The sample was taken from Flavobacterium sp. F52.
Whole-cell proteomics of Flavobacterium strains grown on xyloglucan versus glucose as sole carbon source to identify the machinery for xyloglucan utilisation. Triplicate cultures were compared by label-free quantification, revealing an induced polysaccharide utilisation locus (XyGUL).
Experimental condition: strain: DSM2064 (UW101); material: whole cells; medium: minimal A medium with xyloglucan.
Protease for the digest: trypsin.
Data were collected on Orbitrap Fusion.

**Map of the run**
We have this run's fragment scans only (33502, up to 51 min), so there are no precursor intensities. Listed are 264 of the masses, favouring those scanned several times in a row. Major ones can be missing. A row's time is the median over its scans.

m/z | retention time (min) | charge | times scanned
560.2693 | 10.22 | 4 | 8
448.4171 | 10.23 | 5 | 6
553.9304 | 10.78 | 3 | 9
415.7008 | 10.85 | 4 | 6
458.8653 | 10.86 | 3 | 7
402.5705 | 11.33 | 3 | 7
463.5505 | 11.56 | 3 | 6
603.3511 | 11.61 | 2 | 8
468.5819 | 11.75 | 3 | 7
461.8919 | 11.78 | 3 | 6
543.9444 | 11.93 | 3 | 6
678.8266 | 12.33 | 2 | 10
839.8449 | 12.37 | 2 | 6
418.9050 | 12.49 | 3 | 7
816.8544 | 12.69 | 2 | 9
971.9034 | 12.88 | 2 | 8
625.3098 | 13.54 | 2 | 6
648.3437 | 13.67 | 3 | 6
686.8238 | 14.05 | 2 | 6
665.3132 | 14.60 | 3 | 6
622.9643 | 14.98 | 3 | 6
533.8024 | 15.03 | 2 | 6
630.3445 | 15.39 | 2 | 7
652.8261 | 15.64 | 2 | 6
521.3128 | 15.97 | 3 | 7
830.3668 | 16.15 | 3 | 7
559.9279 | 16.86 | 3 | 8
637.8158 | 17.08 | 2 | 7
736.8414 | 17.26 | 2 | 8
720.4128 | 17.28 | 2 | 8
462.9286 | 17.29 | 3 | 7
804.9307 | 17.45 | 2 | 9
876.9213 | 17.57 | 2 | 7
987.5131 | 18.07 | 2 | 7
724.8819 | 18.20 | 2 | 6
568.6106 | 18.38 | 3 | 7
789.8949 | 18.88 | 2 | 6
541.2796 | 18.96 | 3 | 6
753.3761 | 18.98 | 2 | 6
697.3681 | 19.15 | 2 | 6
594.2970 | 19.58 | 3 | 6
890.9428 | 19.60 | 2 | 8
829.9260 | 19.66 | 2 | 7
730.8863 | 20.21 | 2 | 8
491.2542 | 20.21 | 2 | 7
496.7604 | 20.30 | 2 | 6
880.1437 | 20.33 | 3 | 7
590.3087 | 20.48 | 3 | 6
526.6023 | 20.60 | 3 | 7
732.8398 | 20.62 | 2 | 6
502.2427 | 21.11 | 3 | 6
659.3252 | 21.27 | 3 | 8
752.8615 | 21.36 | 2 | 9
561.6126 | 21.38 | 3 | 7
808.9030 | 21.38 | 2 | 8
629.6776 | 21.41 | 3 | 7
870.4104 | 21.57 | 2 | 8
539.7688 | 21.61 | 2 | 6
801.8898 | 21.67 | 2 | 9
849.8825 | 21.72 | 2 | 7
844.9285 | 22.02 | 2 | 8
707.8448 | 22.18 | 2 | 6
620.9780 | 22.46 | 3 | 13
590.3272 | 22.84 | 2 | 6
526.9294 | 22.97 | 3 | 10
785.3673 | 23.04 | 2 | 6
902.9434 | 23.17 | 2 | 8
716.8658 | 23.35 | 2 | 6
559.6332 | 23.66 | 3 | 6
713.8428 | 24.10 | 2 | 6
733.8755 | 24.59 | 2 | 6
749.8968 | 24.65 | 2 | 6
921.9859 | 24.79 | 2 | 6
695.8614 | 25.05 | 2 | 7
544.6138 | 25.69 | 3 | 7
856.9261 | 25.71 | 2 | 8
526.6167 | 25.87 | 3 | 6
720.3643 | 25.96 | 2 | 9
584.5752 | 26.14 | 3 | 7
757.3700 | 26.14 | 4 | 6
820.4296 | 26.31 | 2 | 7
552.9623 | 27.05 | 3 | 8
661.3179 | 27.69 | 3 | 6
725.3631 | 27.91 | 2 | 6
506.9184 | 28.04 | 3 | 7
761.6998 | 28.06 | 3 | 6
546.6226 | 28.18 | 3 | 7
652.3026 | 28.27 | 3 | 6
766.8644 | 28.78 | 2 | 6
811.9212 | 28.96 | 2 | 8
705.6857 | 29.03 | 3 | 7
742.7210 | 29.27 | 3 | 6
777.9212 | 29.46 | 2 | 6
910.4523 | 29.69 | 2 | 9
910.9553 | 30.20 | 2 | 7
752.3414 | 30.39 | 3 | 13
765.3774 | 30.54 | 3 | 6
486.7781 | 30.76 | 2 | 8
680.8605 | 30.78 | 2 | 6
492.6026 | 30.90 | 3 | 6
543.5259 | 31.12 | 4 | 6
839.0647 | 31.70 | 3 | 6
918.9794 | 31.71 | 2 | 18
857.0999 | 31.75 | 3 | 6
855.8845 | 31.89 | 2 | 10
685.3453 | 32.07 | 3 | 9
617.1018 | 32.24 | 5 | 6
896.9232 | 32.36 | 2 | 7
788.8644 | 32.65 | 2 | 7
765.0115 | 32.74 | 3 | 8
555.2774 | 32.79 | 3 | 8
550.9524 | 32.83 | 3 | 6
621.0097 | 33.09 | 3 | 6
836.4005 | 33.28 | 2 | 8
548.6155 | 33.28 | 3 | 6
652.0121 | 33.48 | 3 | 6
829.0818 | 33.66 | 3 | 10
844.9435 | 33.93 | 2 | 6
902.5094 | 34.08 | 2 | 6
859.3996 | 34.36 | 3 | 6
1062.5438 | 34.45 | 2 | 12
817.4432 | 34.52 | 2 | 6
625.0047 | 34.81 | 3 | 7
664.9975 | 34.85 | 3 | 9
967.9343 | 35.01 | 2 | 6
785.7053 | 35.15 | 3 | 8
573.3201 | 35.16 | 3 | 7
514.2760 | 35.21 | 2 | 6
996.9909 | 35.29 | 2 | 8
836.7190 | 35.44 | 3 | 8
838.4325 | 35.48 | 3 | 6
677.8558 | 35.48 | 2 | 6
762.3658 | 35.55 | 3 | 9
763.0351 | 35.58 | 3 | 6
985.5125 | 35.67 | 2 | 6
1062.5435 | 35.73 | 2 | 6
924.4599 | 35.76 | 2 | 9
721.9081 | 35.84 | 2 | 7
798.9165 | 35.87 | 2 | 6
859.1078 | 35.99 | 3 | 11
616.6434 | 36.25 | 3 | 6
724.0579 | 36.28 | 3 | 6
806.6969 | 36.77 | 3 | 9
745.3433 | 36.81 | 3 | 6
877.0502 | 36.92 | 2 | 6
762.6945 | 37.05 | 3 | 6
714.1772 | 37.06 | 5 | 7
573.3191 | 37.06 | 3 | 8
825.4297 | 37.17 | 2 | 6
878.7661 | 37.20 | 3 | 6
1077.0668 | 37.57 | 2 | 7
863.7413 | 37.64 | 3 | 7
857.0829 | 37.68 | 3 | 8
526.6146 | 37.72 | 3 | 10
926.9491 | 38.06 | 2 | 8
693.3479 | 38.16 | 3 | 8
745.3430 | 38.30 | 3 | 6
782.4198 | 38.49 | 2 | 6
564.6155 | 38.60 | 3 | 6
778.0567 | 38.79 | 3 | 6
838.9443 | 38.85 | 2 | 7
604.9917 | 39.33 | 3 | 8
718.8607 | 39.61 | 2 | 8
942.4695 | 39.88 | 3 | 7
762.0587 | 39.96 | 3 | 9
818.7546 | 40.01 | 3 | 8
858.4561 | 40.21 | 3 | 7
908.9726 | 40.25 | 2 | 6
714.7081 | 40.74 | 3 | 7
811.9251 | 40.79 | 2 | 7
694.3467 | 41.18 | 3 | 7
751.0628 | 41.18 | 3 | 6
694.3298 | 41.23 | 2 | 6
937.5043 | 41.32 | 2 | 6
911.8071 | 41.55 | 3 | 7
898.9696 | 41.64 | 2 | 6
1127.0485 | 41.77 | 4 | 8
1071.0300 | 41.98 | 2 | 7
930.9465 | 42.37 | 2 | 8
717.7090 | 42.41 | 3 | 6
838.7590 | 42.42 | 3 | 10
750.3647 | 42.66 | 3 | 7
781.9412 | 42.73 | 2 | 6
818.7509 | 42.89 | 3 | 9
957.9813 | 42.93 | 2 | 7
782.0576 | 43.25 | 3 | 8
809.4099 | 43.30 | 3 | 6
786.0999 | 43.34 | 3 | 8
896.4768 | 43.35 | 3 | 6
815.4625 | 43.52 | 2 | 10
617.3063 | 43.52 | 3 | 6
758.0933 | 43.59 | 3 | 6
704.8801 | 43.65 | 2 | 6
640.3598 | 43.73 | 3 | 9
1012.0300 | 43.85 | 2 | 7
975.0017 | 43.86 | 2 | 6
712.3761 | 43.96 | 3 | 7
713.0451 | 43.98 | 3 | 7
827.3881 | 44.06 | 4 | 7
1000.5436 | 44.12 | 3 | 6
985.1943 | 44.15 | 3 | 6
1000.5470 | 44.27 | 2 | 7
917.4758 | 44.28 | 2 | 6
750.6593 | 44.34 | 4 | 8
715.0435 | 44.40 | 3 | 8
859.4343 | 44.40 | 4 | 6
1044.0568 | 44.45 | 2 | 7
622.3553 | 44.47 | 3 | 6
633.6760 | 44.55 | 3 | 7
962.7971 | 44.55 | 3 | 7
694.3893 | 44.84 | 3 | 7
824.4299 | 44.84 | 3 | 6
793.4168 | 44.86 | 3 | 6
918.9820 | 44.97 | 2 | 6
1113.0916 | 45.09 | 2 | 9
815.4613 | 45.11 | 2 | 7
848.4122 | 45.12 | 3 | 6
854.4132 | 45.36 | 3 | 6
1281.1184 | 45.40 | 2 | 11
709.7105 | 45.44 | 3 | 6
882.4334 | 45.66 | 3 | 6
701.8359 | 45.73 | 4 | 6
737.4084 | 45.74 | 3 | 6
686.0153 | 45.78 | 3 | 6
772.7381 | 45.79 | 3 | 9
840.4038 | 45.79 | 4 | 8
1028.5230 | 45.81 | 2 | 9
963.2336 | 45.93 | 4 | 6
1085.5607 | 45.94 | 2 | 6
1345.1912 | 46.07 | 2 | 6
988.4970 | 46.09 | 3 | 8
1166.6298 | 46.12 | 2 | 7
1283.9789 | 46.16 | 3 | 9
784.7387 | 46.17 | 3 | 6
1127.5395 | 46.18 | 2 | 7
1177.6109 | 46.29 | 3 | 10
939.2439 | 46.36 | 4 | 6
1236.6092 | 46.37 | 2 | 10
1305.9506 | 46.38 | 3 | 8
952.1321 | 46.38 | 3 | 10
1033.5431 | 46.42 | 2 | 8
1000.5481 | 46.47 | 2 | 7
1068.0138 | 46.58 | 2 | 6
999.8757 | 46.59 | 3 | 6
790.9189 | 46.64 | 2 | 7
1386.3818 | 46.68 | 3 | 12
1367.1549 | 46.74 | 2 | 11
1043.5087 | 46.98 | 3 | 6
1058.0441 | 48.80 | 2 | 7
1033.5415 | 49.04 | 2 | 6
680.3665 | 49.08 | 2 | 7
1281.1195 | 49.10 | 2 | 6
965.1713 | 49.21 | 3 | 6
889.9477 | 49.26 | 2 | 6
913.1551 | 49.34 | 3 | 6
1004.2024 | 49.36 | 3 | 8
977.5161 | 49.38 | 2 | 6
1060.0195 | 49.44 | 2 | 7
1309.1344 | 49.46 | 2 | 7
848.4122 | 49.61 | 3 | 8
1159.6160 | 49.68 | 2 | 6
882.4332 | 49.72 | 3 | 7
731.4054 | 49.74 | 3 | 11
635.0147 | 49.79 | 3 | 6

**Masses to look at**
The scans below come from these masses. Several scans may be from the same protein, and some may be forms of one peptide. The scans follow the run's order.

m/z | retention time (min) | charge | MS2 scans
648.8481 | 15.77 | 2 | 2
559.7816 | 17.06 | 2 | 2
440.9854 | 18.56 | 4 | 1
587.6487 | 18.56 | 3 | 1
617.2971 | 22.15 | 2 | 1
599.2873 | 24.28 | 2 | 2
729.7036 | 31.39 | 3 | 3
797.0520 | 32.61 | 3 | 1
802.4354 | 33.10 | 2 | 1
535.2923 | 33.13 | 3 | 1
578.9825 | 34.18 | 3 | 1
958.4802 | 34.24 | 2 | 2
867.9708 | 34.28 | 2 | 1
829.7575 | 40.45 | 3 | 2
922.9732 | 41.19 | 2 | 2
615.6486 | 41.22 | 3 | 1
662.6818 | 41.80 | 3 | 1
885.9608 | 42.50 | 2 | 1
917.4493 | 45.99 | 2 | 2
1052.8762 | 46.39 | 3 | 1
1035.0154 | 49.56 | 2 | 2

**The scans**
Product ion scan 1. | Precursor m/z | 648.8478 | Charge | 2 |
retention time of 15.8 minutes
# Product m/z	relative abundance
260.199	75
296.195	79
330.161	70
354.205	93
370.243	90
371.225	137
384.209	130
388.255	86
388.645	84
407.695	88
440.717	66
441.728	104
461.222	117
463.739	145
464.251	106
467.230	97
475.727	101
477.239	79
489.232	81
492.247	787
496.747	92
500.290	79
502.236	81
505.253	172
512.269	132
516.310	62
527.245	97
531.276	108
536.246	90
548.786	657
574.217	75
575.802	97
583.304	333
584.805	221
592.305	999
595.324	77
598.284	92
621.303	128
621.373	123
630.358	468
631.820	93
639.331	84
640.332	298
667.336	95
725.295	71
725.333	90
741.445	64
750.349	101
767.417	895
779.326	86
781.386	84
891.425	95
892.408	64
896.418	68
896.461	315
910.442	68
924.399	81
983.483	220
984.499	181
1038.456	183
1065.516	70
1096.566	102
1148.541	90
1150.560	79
Call: ISLSEHNQQLK
Estimated probability: 99%
Peaks accounted for:
| m/z | ion |
|---|---|
| 260.199 | y2 |
| 296.195 | b3-H2O |
| 370.243 | y3-H2O |
| 371.225 | y3-NH3 |
| 384.209 | y6²⁺ |
| 388.255 | y3 |
| 492.247 | y8²⁺ |
| 512.269 | b5-H2O |
| 516.310 | y4 |
| 548.786 | y9²⁺ |
| 575.802 | b10²⁺ |
| 583.304 | y10-H2O²⁺ |
| 592.305 | y10²⁺ |
| 630.358 | y5 |
| 640.332 | p-NH3²⁺ |
| 667.336 | b6 |
| 767.417 | y6 |
| 781.386 | b7 |
| 891.425 | b8-H2O |
| 892.408 | b8-NH3 |
| 896.461 | y7 |
| 983.483 | y8 |
| 1096.566 | y9 |

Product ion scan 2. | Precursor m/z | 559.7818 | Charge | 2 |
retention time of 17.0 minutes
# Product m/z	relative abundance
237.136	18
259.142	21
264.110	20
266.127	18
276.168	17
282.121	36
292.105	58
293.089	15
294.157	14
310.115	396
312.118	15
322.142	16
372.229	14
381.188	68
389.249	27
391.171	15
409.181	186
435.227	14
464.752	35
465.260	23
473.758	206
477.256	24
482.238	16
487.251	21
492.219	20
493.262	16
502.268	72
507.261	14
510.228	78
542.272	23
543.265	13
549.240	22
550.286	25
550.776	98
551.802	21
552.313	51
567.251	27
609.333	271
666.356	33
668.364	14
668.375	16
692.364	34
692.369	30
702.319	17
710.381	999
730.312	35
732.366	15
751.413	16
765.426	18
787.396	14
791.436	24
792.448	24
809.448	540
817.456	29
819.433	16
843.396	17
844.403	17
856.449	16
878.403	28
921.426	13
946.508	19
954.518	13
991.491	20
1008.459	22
Call: DGHVTGYLTR
Estimated probability: 99%
Peaks accounted for:
| m/z | ion |
|---|---|
| 237.136 | internal HV |
| 259.142 | y2-NH3 |
| 276.168 | y2 |
| 282.121 | a3 |
| 292.105 | b3-H2O |
| 294.157 | internal GHV |
| 310.115 | b3 |
| 381.188 | a4 |
| 389.249 | y3 |
| 391.171 | b4-H2O |
| 409.181 | b4 |
| 464.752 | y8-H2O²⁺ |
| 473.758 | y8²⁺ |
| 482.238 | a5 |
| 492.219 | b5-H2O |
| 493.262 | y9-H2O²⁺ |
| 502.268 | y9²⁺ |
| 510.228 | b5 |
| 549.240 | b6-H2O |
| 550.776 | p-H2O²⁺ |
| 552.313 | y4 |
| 567.251 | b6 |
| 609.333 | y5 |
| 692.369 | y6-H2O |
| 702.319 | a7 |
| 710.381 | y6 |
| 730.312 | b7 |
| 791.436 | y7-H2O |
| 809.448 | y7 |
| 843.396 | b8 |
| 844.403 | b8 isotope |
| 946.508 | y8 |

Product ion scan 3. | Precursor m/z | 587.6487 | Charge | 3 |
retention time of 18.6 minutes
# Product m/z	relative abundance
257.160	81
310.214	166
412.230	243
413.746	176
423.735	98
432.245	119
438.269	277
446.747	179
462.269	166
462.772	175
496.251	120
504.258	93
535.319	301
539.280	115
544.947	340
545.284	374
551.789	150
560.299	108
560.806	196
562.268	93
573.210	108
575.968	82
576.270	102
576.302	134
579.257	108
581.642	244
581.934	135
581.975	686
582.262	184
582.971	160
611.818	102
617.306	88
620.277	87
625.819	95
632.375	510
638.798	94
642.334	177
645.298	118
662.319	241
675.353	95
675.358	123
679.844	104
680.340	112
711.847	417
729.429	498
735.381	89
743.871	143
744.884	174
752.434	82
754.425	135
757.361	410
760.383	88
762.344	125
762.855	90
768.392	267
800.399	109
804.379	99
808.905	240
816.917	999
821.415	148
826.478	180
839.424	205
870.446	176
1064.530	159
Call: KPIVMQGHLDMVHQK
Estimated probability: 99%
Source protein: Cytosol non-specific dipeptidase (NU08_3654, A0A444VUF1, Flavobacterium anhuiense)
Peaks accounted for:
| m/z | ion |
|---|---|
| 257.160 | y2-H2O |
| 310.214 | internal PIV |
| 412.230 | y3 |
| 504.258 | y8²⁺ |
| 544.947 | y14³⁺ |
| 545.284 | y14³⁺ isotope |
| 551.789 | b10-NH3²⁺ |
| 560.299 | b10²⁺ |
| 581.642 | p-H2O³⁺ |
| 581.975 | p-NH3³⁺ |
| 617.306 | b11-NH3²⁺ |
| 625.819 | b11²⁺ |
| 642.334 | y5 |
| 662.319 | y11²⁺ |
| 675.358 | b12²⁺ |
| 711.847 | y12²⁺ |
| 735.381 | b13-NH3²⁺ |
| 754.425 | b7 |
| 757.361 | y6 |
| 768.392 | y13²⁺ |
| 816.917 | y14²⁺ |
| 870.446 | y7 |
| 1064.530 | y9 |
Probable second peptide in the scan: EEIKPNQPPPPPPPPK, 3+, precursor 587.99. Ions: y4 438.269, y5 535.319, y6 632.375, y7 729.429, y8 826.478, b7 839.424

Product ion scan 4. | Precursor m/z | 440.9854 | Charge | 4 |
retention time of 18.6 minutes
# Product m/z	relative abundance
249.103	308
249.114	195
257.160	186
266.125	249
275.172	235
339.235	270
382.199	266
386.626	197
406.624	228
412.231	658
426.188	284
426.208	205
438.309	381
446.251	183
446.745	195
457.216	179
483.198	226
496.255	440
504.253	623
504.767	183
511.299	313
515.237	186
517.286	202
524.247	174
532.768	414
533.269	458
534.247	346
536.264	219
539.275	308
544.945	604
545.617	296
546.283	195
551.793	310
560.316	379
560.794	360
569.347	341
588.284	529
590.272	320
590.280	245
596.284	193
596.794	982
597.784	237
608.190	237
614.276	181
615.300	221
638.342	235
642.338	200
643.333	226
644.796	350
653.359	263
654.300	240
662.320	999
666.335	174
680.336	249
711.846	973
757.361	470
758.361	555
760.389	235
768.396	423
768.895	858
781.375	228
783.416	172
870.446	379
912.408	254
The same neutral mass as scan 3, at another charge and at about the same time. Shared peaks include that scan's y5, y6, y7, y8²⁺, y11²⁺, y12²⁺, y13²⁺ and y14³⁺.
Call: KPIVMQGHLDMVHQK
Estimated probability: 99%
Source protein: Cytosol non-specific dipeptidase (NU08_3654, A0A444VUF1, Flavobacterium anhuiense)
Peaks accounted for:
| m/z | ion |
|---|---|
| 257.160 | y2-H2O |
| 266.125 | internal HQ |
| 275.172 | y2 |
| 339.235 | b3 |
| 412.231 | y3 |
| 438.309 | b4 |
| 446.251 | b8²⁺ |
| 483.198 | internal DMVH |
| 496.255 | b13³⁺ |
| 504.253 | y8²⁺ |
| 511.299 | y4 |
| 524.247 | y9-NH3²⁺ |
| 532.768 | y9²⁺ |
| 533.269 | y9²⁺ isotope |
| 544.945 | y14³⁺ |
| 551.793 | b10-NH3²⁺ |
| 569.347 | b5 |
| 588.284 | y10-NH3²⁺ |
| 596.794 | y10²⁺ |
| 642.338 | y5 |
| 662.320 | y11²⁺ |
| 711.846 | y12²⁺ |
| 757.361 | y6 |
| 768.396 | y13²⁺ |
| 870.446 | y7 |

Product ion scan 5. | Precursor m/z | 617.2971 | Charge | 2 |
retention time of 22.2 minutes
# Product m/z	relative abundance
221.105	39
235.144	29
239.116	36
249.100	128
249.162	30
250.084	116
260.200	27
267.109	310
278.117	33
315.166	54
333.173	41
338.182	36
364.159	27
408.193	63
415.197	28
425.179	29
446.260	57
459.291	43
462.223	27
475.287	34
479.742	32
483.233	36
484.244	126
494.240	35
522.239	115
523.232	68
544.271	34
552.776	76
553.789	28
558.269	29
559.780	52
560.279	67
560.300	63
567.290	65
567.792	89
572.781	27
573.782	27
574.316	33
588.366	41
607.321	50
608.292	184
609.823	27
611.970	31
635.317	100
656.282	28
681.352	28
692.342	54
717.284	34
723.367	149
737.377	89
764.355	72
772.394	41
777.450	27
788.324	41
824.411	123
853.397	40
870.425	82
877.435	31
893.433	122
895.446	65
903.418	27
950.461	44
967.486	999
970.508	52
Call: EHPFYNLEGK
Estimated probability: 99%
Peaks accounted for:
| m/z | ion |
|---|---|
| 239.116 | a2 |
| 249.100 | b2-H2O |
| 267.109 | b2 |
| 315.166 | y3-H2O |
| 333.173 | y3 |
| 364.159 | b3 |
| 425.179 | internal FYN |
| 446.260 | y4 |
| 484.244 | y8²⁺ |
| 544.271 | y9-NH3²⁺ |
| 552.776 | y9²⁺ |
| 560.300 | y5 |
| 608.292 | p-H2O²⁺ |
| 635.317 | internal PFYNL |
| 656.282 | b5-H2O |
| 723.367 | y6 |
| 764.355 | internal PFYNLE |
| 788.324 | b6 |
| 853.397 | y7-NH3 |
| 870.425 | y7 |
| 950.461 | y8-NH3 |
| 967.486 | y8 |

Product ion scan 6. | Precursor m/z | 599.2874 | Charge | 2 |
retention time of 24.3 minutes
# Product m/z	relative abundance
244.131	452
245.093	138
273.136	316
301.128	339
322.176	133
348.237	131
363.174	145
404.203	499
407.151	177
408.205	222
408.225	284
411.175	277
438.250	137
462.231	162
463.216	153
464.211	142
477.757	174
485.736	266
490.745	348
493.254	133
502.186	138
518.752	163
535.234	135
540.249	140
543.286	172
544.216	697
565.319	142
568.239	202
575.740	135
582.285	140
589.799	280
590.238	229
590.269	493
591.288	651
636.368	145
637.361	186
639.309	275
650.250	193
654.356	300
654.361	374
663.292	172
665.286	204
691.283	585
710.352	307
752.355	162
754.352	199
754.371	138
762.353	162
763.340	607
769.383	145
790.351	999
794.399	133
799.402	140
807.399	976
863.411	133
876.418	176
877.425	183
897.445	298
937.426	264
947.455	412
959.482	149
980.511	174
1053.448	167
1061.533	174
Call: HYQDFVFNK
Estimated probability: 99%
Source protein: Leucine-responsive regulatory protein (lrp_3, A0AAC9GIU9, Flavobacterium anhuiense)
Peaks accounted for:
| m/z | ion |
|---|---|
| 244.131 | y2-NH3 |
| 273.136 | a2 |
| 301.128 | b2 |
| 408.225 | y3 |
| 411.175 | b3-H2O |
| 544.216 | b4 |
| 654.361 | y5 |
| 663.292 | a5 |
| 691.283 | b5 |
| 752.355 | y6-NH3 |
| 762.353 | a6 |
| 769.383 | y6 |
| 790.351 | b6 |
| 897.445 | y7 |
| 937.426 | b7 |

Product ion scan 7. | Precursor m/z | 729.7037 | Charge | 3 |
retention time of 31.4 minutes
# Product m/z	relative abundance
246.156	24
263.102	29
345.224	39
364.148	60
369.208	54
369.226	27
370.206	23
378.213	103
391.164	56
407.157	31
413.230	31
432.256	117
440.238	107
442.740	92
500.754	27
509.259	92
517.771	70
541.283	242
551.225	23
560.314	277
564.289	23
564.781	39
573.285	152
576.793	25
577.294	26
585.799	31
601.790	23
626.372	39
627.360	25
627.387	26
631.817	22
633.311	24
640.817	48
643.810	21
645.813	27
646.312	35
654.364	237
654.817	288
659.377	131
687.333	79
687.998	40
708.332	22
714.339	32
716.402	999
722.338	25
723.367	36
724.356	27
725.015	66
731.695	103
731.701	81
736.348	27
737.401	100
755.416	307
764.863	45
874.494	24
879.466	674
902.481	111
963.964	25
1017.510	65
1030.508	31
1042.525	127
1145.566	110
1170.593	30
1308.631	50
Call: RGAAGQITFDQYYGVQSVAR
Estimated probability: 99%
Peaks accounted for:
| m/z | ion |
|---|---|
| 246.156 | y2 |
| 263.102 | internal FD |
| 345.224 | y3 |
| 364.148 | internal TFD |
| 369.208 | b8-H2O²⁺ |
| 370.206 | internal AGQI |
| 378.213 | b8²⁺ |
| 407.157 | internal DQY |
| 413.230 | b5 |
| 432.256 | y4 |
| 440.238 | y8²⁺ |
| 442.740 | b9-H2O²⁺ |
| 509.259 | b10²⁺ |
| 541.283 | b6 |
| 560.314 | y5 |
| 564.289 | b11-H2O²⁺ |
| 564.781 | b11-NH3²⁺ |
| 573.285 | b11²⁺ |
| 576.793 | y10-H2O²⁺ |
| 577.294 | y10-H2O²⁺ isotope |
| 585.799 | y10²⁺ |
| 626.372 | a7 |
| 645.813 | b12-H2O²⁺ |
| 646.312 | b12-NH3²⁺ |
| 654.364 | b7 |
| 654.817 | b12²⁺ |
| 659.377 | y6 |
| 708.332 | y12-NH3²⁺ |
| 716.402 | y7 |
| 736.348 | b13²⁺ |
| 737.401 | b8-H2O |
| 755.416 | b8 |
| 764.863 | b14²⁺ |
| 879.466 | y8 |
| 902.481 | b9 |
| 1017.510 | b10 |
| 1042.525 | y9 |
| 1145.566 | b11 |
| 1170.593 | y10 |
| 1308.631 | b12 |

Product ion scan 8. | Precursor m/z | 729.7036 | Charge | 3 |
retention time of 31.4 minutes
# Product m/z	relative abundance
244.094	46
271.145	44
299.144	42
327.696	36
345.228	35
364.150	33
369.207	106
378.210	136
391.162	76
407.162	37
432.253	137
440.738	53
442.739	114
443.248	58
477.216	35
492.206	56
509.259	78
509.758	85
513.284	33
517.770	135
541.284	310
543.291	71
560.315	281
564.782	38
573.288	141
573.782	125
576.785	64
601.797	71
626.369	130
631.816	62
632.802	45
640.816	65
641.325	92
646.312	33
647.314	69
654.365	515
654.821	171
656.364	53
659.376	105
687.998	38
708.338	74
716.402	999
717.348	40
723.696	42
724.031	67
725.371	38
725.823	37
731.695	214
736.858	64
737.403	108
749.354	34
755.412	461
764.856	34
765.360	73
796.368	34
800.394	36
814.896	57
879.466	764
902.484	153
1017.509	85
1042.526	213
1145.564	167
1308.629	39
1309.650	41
Same precursor as scan 7 and at about the same time. Recurring here: scan 7's b14²⁺, y3, y4, y5, y6, y7, y8 and y9.
Call: RGAAGQITFDQYYGVQSVAR
Estimated probability: 99%
Peaks accounted for:
| m/z | ion |
|---|---|
| 244.094 | internal DQ |
| 271.145 | b6²⁺ |
| 345.228 | y3 |
| 364.150 | internal TFD |
| 369.207 | b8-H2O²⁺ |
| 378.210 | b8²⁺ |
| 391.162 | internal FDQ |
| 432.253 | y4 |
| 442.739 | b9-H2O²⁺ |
| 492.206 | internal TFDQ |
| 509.259 | b10²⁺ |
| 509.758 | b10²⁺ isotope |
| 541.284 | b6 |
| 543.291 | y5-NH3 |
| 560.315 | y5 |
| 564.782 | b11-NH3²⁺ |
| 573.288 | b11²⁺ |
| 576.785 | y10-H2O²⁺ |
| 626.369 | a7 |
| 646.312 | b12-NH3²⁺ |
| 654.365 | b7 |
| 654.821 | b12²⁺ |
| 659.376 | y6 |
| 708.338 | y12-NH3²⁺ |
| 716.402 | y7 |
| 723.696 | p-H2O³⁺ |
| 724.031 | p-NH3³⁺ |
| 737.403 | b8-H2O |
| 755.412 | b8 |
| 764.856 | b14²⁺ |
| 814.896 | y14-H2O²⁺ |
| 879.466 | y8 |
| 902.484 | b9 |
| 1017.509 | b10 |
| 1042.526 | y9 |
| 1145.564 | b11 |
| 1308.629 | b12 |

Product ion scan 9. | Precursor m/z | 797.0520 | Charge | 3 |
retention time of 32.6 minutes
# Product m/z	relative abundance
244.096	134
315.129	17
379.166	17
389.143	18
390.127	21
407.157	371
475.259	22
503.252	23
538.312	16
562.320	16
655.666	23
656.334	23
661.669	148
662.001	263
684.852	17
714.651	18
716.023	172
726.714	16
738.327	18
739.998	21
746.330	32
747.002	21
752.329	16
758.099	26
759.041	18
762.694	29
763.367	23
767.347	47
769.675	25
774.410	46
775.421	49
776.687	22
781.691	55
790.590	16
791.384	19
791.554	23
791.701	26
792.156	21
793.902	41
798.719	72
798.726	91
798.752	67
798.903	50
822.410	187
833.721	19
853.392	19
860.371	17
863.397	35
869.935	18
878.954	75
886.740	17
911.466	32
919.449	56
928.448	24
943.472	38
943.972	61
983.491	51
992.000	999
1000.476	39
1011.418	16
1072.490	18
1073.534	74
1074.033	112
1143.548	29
Call: NEYPELGGNYEVIHHTEFLK
Estimated probability: 99%
Source protein: Cysteine-rich domain-containing protein (SAMN02927916_2584, A0ABY0LSM9, Flavobacterium anhuiense)
Peaks accounted for:
| m/z | ion |
|---|---|
| 244.096 | b2 |
| 379.166 | a3 |
| 389.143 | b3-H2O |
| 390.127 | b3-NH3 |
| 407.157 | b3 |
| 503.252 | internal YPEL |
| 562.320 | y9²⁺ |
| 661.669 | y17³⁺ |
| 662.001 | y17³⁺ isotope |
| 716.023 | y18³⁺ |
| 746.330 | b6 |
| 759.041 | y19³⁺ |
| 774.410 | y6 |
| 791.384 | p-NH3³⁺ |
| 793.902 | y13²⁺ |
| 822.410 | y14²⁺ |
| 860.371 | b8 |
| 869.935 | y15-H2O²⁺ |
| 878.954 | y15²⁺ |
| 911.466 | y7 |
| 943.472 | y16²⁺ |
| 943.972 | y16²⁺ isotope |
| 983.491 | y17-NH3²⁺ |
| 992.000 | y17²⁺ |
| 1073.534 | y18²⁺ |
| 1074.033 | y18²⁺ isotope |

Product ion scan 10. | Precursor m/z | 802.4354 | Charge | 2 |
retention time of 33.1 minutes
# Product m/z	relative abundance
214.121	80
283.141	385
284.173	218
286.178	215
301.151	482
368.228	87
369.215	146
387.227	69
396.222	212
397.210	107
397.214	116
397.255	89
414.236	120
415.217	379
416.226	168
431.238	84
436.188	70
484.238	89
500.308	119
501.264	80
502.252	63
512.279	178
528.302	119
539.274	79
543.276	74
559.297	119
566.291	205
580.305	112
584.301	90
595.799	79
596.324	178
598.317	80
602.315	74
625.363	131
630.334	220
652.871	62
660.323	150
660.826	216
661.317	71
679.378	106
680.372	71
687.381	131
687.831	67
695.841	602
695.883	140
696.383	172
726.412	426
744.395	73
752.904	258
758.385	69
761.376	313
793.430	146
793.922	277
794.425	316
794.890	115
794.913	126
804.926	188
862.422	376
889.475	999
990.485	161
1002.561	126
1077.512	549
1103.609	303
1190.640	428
Call: VNSISTIYTLDIHK
Estimated probability: 99%
Peaks accounted for:
| m/z | ion |
|---|---|
| 214.121 | b2 |
| 283.141 | b3-H2O |
| 284.173 | y2 |
| 301.151 | b3 |
| 396.222 | b4-H2O |
| 397.210 | b4-NH3 |
| 397.255 | y3 |
| 414.236 | b4 |
| 484.238 | b5-NH3 |
| 501.264 | b5 |
| 512.279 | y4 |
| 584.301 | b6-H2O |
| 602.315 | b6 |
| 625.363 | y5 |
| 695.883 | y12²⁺ |
| 696.383 | y12²⁺ isotope |
| 726.412 | y6 |
| 744.395 | y13-NH3²⁺ |
| 752.904 | y13²⁺ |
| 793.430 | p-H2O²⁺ |
| 793.922 | p-NH3²⁺ |
| 794.425 | p-NH3²⁺ isotope |
| 889.475 | y7 |
| 1002.561 | y8 |
| 1103.609 | y9 |
| 1190.640 | y10 |
Probable second peptide in the scan: TIAELSQTMAQFHK, 2+, precursor 802.90. Ions: b3 286.178, b4 415.217, y3 431.238, b5 528.302, y4 559.297, y5 630.334, y6 761.376, y7 862.422, y8 990.485, y9 1077.512

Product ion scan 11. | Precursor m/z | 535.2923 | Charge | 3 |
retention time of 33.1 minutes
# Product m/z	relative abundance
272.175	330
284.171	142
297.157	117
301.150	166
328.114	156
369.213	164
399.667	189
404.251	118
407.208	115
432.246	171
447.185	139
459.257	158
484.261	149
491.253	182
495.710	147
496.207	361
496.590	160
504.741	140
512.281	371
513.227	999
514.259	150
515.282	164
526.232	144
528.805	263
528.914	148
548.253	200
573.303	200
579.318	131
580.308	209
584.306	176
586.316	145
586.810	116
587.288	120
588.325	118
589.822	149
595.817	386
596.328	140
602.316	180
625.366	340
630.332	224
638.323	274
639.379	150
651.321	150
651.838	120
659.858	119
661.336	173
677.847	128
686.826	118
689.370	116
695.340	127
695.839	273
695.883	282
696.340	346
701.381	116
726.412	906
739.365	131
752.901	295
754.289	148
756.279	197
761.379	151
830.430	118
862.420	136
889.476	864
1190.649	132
Same neutral mass as scan 10, in a different charge state and at about the same time. The peaks in common include that scan's y2, y4, y5, y6, y7, y10, y12²⁺ and y13²⁺.
Call: VNSISTIYTLDIHK
Estimated probability: 99%
Peaks accounted for:
| m/z | ion |
|---|---|
| 284.171 | y2 |
| 301.150 | b3 |
| 512.281 | y4 |
| 584.306 | b6-H2O |
| 595.817 | y10²⁺ |
| 602.316 | b6 |
| 625.366 | y5 |
| 695.883 | y12²⁺ |
| 726.412 | y6 |
| 752.901 | y13²⁺ |
| 889.476 | y7 |
| 1190.649 | y10 |

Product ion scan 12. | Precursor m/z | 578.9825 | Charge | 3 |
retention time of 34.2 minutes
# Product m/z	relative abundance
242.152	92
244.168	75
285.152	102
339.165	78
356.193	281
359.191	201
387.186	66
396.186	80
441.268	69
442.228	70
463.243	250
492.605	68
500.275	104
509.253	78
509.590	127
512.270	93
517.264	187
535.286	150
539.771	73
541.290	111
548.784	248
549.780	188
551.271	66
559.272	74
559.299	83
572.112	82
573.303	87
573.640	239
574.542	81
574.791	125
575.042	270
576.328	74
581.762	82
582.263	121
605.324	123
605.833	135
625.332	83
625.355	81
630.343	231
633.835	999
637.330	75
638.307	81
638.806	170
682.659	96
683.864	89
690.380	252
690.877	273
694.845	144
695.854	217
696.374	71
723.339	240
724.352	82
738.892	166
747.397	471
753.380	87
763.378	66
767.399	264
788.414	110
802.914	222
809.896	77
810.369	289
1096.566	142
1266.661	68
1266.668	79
Call: LQNLGITDIHLGTPDK
Estimated probability: 99%
Peaks accounted for:
| m/z | ion |
|---|---|
| 242.152 | b2 |
| 339.165 | b3-NH3 |
| 356.193 | b3 |
| 359.191 | y3 |
| 387.186 | internal GITD |
| 442.228 | y4-H2O |
| 517.264 | y5 |
| 539.771 | y10-H2O²⁺ |
| 541.290 | y15³⁺ |
| 548.784 | y10²⁺ |
| 573.303 | p-NH3³⁺ |
| 605.324 | y11²⁺ |
| 625.332 | y12-NH3²⁺ |
| 630.343 | y6 |
| 633.835 | y12²⁺ |
| 690.380 | y13²⁺ |
| 690.877 | y13²⁺ isotope |
| 738.892 | y14-NH3²⁺ |
| 747.397 | y14²⁺ |
| 767.399 | y7 |
| 802.914 | y15-NH3²⁺ |
| 1096.566 | y10 |
| 1266.668 | y12 |

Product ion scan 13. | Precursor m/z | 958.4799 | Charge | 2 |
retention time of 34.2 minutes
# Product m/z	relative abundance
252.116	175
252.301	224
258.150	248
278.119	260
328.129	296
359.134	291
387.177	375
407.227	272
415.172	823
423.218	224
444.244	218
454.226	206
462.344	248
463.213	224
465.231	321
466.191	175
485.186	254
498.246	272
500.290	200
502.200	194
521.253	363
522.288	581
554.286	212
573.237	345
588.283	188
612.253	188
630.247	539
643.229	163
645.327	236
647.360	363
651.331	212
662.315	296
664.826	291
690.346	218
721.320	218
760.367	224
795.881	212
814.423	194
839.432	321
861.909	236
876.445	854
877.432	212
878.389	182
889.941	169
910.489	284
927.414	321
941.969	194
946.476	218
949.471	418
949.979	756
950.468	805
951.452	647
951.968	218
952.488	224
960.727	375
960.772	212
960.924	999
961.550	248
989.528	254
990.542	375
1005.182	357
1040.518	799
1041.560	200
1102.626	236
Call: HNYSAGPSILPQEVFEK
Estimated probability: 99%
Source protein: Phosphoserine aminotransferase (serC, A0A444VUA8, Flavobacterium anhuiense)
Peaks accounted for:
| m/z | ion |
|---|---|
| 258.150 | y2-H2O |
| 387.177 | a3 |
| 415.172 | b3 |
| 423.218 | y3 |
| 454.226 | internal PQEV |
| 485.186 | b4-NH3 |
| 502.200 | b4 |
| 522.288 | y4 |
| 573.237 | b5 |
| 612.253 | b6-H2O |
| 630.247 | b6 |
| 651.331 | y5 |
| 876.445 | y7 |
| 889.941 | y16²⁺ |
| 927.414 | b9 |
| 949.471 | p-H2O²⁺ |
| 949.979 | p-NH3²⁺ |
| 989.528 | y8 |
| 1040.518 | b10 |
| 1102.626 | y9 |

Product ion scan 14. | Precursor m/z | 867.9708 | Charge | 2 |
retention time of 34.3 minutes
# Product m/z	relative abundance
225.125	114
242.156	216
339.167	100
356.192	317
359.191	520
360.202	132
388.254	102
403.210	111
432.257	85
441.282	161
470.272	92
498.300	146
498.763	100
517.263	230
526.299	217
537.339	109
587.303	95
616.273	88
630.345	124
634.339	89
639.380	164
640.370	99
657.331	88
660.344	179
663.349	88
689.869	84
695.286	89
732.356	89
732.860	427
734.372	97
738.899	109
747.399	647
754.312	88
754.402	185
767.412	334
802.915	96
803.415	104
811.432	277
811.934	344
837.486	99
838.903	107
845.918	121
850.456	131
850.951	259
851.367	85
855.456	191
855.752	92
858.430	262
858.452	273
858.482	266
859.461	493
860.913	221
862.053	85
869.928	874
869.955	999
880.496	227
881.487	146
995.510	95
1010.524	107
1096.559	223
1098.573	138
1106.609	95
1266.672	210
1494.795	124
The same neutral mass as scan 12, at another charge and at about the same time. Shared peaks include that scan's b3, y3, y5, y6, y7, y10, y12 and y14²⁺.
Call: LQNLGITDIHLGTPDK
Estimated probability: 99%
Peaks accounted for:
| m/z | ion |
|---|---|
| 225.125 | b2-NH3 |
| 339.167 | b3-NH3 |
| 356.192 | b3 |
| 359.191 | y3 |
| 498.300 | a5 |
| 517.263 | y5 |
| 526.299 | b5 |
| 630.345 | y6 |
| 639.380 | b6 |
| 738.899 | y14-NH3²⁺ |
| 747.399 | y14²⁺ |
| 767.412 | y7 |
| 802.915 | y15-NH3²⁺ |
| 803.415 | y15-NH3²⁺ isotope |
| 811.432 | y15²⁺ |
| 811.934 | y15²⁺ isotope |
| 855.456 | b8 |
| 859.461 | p-NH3²⁺ |
| 880.496 | y8 |
| 995.510 | y9 |
| 1096.559 | y10 |
| 1266.672 | y12 |

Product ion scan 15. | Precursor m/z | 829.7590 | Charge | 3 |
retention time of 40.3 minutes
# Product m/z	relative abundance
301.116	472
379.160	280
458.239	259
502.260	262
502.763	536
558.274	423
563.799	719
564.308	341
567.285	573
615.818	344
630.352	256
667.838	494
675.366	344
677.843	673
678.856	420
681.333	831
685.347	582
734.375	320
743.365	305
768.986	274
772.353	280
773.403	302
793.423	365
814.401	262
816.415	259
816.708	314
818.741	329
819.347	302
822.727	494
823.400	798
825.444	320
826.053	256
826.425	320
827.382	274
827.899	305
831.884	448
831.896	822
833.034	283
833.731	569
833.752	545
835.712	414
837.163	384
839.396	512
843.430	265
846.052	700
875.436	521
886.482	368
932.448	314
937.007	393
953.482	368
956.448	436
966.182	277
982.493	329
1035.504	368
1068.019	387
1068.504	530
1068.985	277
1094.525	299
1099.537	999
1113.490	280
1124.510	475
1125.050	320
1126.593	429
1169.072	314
Call: QHQPLAGTVSNPMPVWNDIINR
Estimated probability: 60%
Peaks accounted for:
| m/z | ion |
|---|---|
| 458.239 | b9-NH3²⁺ |
| 558.274 | b11-H2O²⁺ |
| 563.799 | y9²⁺ |
| 567.285 | b11²⁺ |
| 615.818 | b12²⁺ |
| 630.352 | y5 |
| 677.843 | y11²⁺ |
| 681.333 | b13²⁺ |
| 1126.593 | y9 |

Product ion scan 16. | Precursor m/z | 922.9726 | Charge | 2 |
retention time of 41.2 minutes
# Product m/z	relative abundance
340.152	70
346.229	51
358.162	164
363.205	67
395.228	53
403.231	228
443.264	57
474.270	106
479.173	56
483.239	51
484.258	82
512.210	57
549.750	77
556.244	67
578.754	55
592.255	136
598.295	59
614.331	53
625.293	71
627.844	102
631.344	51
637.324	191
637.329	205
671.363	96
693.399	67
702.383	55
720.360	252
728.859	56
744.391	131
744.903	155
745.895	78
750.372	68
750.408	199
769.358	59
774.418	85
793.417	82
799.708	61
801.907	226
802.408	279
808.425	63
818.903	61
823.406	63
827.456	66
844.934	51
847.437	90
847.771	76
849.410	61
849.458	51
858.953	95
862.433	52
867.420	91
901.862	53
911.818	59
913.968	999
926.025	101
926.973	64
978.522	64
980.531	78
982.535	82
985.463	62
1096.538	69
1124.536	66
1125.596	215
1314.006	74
Call: ELDFSKFDLIYAGAQK
Estimated probability: 99%
Source protein: Phosphoserine aminotransferase (serC, A0A444VUA8, Flavobacterium anhuiense)
Peaks accounted for:
| m/z | ion |
|---|---|
| 340.152 | b3-H2O |
| 358.162 | b3 |
| 403.231 | y4 |
| 474.270 | y5 |
| 592.255 | b5 |
| 637.329 | y6 |
| 720.360 | b6 |
| 744.391 | y13²⁺ |
| 750.372 | b13²⁺ |
| 750.408 | y7 |
| 801.907 | y14²⁺ |
| 802.408 | y14²⁺ isotope |
| 849.410 | b7-H2O |
| 849.458 | y15-H2O²⁺ |
| 867.420 | b7 |
| 913.968 | p-H2O²⁺ |
| 978.522 | y9 |
| 1125.596 | y10 |

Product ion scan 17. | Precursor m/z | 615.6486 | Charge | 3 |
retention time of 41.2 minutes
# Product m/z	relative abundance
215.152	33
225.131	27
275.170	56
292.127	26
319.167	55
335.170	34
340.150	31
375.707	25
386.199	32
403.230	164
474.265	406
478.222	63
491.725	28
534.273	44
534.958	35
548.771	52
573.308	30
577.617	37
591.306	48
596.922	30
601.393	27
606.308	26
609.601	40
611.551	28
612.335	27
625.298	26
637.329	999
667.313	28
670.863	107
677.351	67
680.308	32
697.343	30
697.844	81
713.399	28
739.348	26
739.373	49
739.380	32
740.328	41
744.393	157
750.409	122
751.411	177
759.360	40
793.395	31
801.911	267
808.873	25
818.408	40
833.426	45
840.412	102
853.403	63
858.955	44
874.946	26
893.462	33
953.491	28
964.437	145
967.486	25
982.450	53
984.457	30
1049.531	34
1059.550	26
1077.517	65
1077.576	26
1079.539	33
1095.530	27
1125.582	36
Same neutral mass as scan 16, at another charge and at about the same time. Recurring here: that scan's y4, y5, y6, y7, y10, y13²⁺ and y14²⁺.
Call: ELDFSKFDLIYAGAQK
Estimated probability: 99%
Source protein: Phosphoserine aminotransferase (serC, A0A444VUA8, Flavobacterium anhuiense)
Peaks accounted for:
| m/z | ion |
|---|---|
| 275.170 | y2 |
| 292.127 | internal YAG |
| 319.167 | y6²⁺ |
| 340.150 | b3-H2O |
| 375.707 | y7²⁺ |
| 386.199 | y4-NH3 |
| 403.230 | y4 |
| 474.265 | y5 |
| 491.725 | b8²⁺ |
| 637.329 | y6 |
| 670.863 | y12²⁺ |
| 744.393 | y13²⁺ |
| 750.409 | y7 |
| 793.395 | y14-NH3²⁺ |
| 801.911 | y14²⁺ |
| 964.437 | b8-H2O |
| 982.450 | b8 |
| 1077.517 | b9-H2O |
| 1095.530 | b9 |
| 1125.582 | y10 |

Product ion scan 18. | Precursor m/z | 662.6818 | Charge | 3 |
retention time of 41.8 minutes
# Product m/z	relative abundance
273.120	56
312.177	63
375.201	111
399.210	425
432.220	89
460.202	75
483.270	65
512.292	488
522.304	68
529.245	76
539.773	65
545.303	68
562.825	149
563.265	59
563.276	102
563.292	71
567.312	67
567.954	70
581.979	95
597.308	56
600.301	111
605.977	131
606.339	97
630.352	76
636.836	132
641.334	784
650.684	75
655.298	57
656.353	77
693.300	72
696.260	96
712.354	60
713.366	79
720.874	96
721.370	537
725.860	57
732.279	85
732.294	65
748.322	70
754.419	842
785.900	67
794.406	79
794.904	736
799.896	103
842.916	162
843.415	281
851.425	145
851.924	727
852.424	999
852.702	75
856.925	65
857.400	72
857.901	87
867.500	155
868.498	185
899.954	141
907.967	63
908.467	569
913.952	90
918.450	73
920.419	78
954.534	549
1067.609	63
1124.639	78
Call: AVLNFNDSGLSILEISHR selected as M+1
Estimated probability: 90%
Peaks accounted for:
| m/z | ion |
|---|---|
| 312.177 | y2 |
| 375.201 | internal LNF |
| 399.210 | y3 |
| 512.292 | y4 |
| 545.303 | b5 |
| 562.825 | y10²⁺ |
| 567.954 | y15³⁺ |
| 606.339 | y11²⁺ |
| 641.334 | y5 |
| 656.353 | p-H2O³⁺ |
| 712.354 | y13-NH3²⁺ |
| 720.874 | y13²⁺ |
| 721.370 | y13²⁺ isotope |
| 754.419 | y6 |
| 785.900 | y14-NH3²⁺ |
| 794.406 | y14²⁺ |
| 794.904 | y14²⁺ isotope |
| 842.916 | y15-NH3²⁺ |
| 843.415 | y15-NH3²⁺ isotope |
| 851.425 | y15²⁺ |
| 851.924 | y15²⁺ isotope |
| 852.424 | y15²⁺ 2nd isotope |
| 867.500 | y7 |
| 868.498 | y7 isotope |
| 907.967 | y16²⁺ |
| 908.467 | y16²⁺ isotope |
| 954.534 | y8 |
| 1067.609 | y9 |
| 1124.639 | y10 |

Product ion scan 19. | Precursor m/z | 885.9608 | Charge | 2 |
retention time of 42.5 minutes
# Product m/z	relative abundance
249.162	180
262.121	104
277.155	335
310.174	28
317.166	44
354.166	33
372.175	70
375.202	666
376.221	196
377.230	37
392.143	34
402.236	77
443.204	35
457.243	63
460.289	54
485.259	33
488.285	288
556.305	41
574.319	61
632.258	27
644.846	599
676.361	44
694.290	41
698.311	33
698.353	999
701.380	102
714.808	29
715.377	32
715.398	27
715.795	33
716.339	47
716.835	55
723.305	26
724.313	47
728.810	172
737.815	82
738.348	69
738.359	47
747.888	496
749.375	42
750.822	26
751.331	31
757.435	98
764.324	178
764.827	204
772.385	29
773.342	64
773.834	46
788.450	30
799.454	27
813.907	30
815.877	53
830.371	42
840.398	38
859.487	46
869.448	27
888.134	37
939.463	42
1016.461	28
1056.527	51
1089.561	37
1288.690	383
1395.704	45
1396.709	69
Call: YIVPLEEEELVFYK
Estimated probability: 90%
Peaks accounted for:
| m/z | ion |
|---|---|
| 249.162 | a2 |
| 277.155 | b2 |
| 310.174 | y2 |
| 376.221 | b3 |
| 457.243 | y3 |
| 556.305 | y4 |
| 698.353 | y11²⁺ |
| 715.398 | b6 |
| 747.888 | y12²⁺ |
| 1056.527 | y8 |
| 1395.704 | y11 |
| 1396.709 | y11 isotope |
Probable second peptide in the scan: EIELAEAEMPGLMALR, 2+, precursor 886.95. Ions: b3 372.175, b4 485.259, y7 757.435, b9 1016.461

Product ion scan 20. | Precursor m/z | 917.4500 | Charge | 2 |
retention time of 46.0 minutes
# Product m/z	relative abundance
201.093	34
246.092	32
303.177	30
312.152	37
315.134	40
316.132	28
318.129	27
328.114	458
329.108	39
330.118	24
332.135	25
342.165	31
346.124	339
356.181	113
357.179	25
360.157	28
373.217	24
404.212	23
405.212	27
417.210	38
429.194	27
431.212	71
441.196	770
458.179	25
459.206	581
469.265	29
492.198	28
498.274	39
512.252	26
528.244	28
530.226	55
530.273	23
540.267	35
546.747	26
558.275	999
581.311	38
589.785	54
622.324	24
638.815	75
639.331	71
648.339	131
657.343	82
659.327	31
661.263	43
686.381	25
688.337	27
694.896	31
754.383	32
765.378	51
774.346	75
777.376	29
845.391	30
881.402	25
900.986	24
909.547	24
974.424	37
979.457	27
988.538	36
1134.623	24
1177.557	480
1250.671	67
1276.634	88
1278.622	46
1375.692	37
Call: [Acetyl]-SESLVVPTMAEMLAEGK
Estimated probability: 99%
Source protein: Cysteine-rich domain-containing protein (SAMN02927916_2584, A0ABY0LSM9, Flavobacterium anhuiense)
Peaks accounted for:
| m/z | ion |
|---|---|
| 318.129 | a3 |
| 328.114 | b3-H2O |
| 346.124 | b3 |
| 404.212 | y4 |
| 431.212 | a4 |
| 441.196 | b4-H2O |
| 459.206 | b4 |
| 530.226 | internal PTMAE |
| 540.267 | b5-H2O |
| 558.275 | b5 |
| 638.815 | y12²⁺ |
| 639.331 | b6-H2O |
| 648.339 | y6 |
| 657.343 | b6 |
| 661.263 | internal PTMAEM |
| 777.376 | y7 |
| 979.457 | y9 |
| 1177.557 | y11 |
| 1276.634 | y12 |
| 1375.692 | y13 |

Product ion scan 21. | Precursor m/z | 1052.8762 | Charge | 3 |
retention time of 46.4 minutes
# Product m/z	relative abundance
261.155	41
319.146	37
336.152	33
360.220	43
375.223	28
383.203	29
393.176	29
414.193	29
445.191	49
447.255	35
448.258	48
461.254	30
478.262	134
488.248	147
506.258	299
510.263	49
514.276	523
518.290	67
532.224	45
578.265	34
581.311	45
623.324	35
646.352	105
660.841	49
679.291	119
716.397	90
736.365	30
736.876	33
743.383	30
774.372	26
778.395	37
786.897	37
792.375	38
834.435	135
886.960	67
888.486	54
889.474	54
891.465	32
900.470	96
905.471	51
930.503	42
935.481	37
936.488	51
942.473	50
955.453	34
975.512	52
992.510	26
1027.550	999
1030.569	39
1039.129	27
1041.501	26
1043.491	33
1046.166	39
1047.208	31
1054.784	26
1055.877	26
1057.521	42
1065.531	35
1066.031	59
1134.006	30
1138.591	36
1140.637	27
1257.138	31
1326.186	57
Call: SFTGLPLSTAYSIFSISEDIPGNIQASVNK
Estimated probability: 99%
Peaks accounted for:
| m/z | ion |
|---|---|
| 261.155 | y2 |
| 336.152 | b3 |
| 360.220 | y3 |
| 393.176 | b4 |
| 445.191 | internal ISED |
| 447.255 | y4 |
| 478.262 | a5 |
| 488.248 | b5-H2O |
| 506.258 | b5 |
| 510.263 | internal PGNIQ |
| 514.276 | y10²⁺ |
| 518.290 | y5 |
| 646.352 | y6 |
| 716.397 | b7 |
| 736.365 | y14²⁺ |
| 930.503 | y9 |
| 975.512 | b10 |
| 1027.550 | y10 |
| 1047.208 | p-NH3³⁺ |
| 1138.591 | b11 |
| 1140.637 | y11 |
| 1326.186 | y25²⁺ |

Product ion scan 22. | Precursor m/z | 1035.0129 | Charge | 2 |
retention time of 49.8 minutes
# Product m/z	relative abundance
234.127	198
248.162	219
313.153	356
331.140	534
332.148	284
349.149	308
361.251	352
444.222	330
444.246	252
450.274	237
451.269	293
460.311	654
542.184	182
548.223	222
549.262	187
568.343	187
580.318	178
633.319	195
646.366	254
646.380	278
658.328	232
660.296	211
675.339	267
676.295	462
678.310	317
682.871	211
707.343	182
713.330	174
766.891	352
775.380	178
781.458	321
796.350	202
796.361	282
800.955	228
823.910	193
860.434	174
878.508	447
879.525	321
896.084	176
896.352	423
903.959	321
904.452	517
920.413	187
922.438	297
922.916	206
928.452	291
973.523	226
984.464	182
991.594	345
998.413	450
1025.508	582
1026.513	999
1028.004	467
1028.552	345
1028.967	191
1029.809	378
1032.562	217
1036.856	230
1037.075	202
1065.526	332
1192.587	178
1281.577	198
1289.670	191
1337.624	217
Call: unidentified

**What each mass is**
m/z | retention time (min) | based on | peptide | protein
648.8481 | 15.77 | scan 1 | ISLSEHNQQLK | -
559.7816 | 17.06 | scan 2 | DGHVTGYLTR | -
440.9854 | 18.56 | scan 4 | KPIVMQGHLDMVHQK | Cytosol non-specific dipeptidase (A0A444VUF1)
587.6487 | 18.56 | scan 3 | KPIVMQGHLDMVHQK | Cytosol non-specific dipeptidase (A0A444VUF1)
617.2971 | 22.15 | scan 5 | EHPFYNLEGK | -
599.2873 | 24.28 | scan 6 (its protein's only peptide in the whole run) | HYQDFVFNK | Leucine-responsive regulatory protein (A0AAC9GIU9) (rests on one peptide)
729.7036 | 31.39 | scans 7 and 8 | RGAAGQITFDQYYGVQSVAR | -
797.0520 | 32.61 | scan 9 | NEYPELGGNYEVIHHTEFLK | Cysteine-rich domain-containing protein (A0ABY0LSM9)
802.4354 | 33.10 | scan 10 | VNSISTIYTLDIHK | -
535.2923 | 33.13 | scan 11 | VNSISTIYTLDIHK | -
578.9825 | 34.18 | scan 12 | LQNLGITDIHLGTPDK | -
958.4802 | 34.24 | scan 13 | HNYSAGPSILPQEVFEK | serC
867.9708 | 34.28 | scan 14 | LQNLGITDIHLGTPDK | -
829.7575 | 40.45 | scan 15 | QHQPLAGTVSNPMPVWNDIINR (uncertain) | -
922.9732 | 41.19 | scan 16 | ELDFSKFDLIYAGAQK | serC
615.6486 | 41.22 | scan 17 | ELDFSKFDLIYAGAQK | serC
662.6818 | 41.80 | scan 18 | AVLNFNDSGLSILEISHR selected as M+1 | -
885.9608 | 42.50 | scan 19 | YIVPLEEEELVFYK | -
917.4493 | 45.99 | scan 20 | [Acetyl]-SESLVVPTMAEMLAEGK | Cysteine-rich domain-containing protein (A0ABY0LSM9)
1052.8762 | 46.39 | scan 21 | SFTGLPLSTAYSIFSISEDIPGNIQASVNK | -
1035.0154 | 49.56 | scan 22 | unassigned | -

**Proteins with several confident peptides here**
- Scans 9 and 20: 2 peptides of Cysteine-rich domain-containing protein (SAMN02927916_2584, A0ABY0LSM9, Flavobacterium anhuiense). These scans cover residues 2-18 and 109-128 of its 263 residues.
- Scans 13, 16 and 17: 2 peptides of Phosphoserine aminotransferase (serC, A0A444VUA8, Flavobacterium anhuiense). These scans cover residues 4-20 and 178-193 of its 356 residues.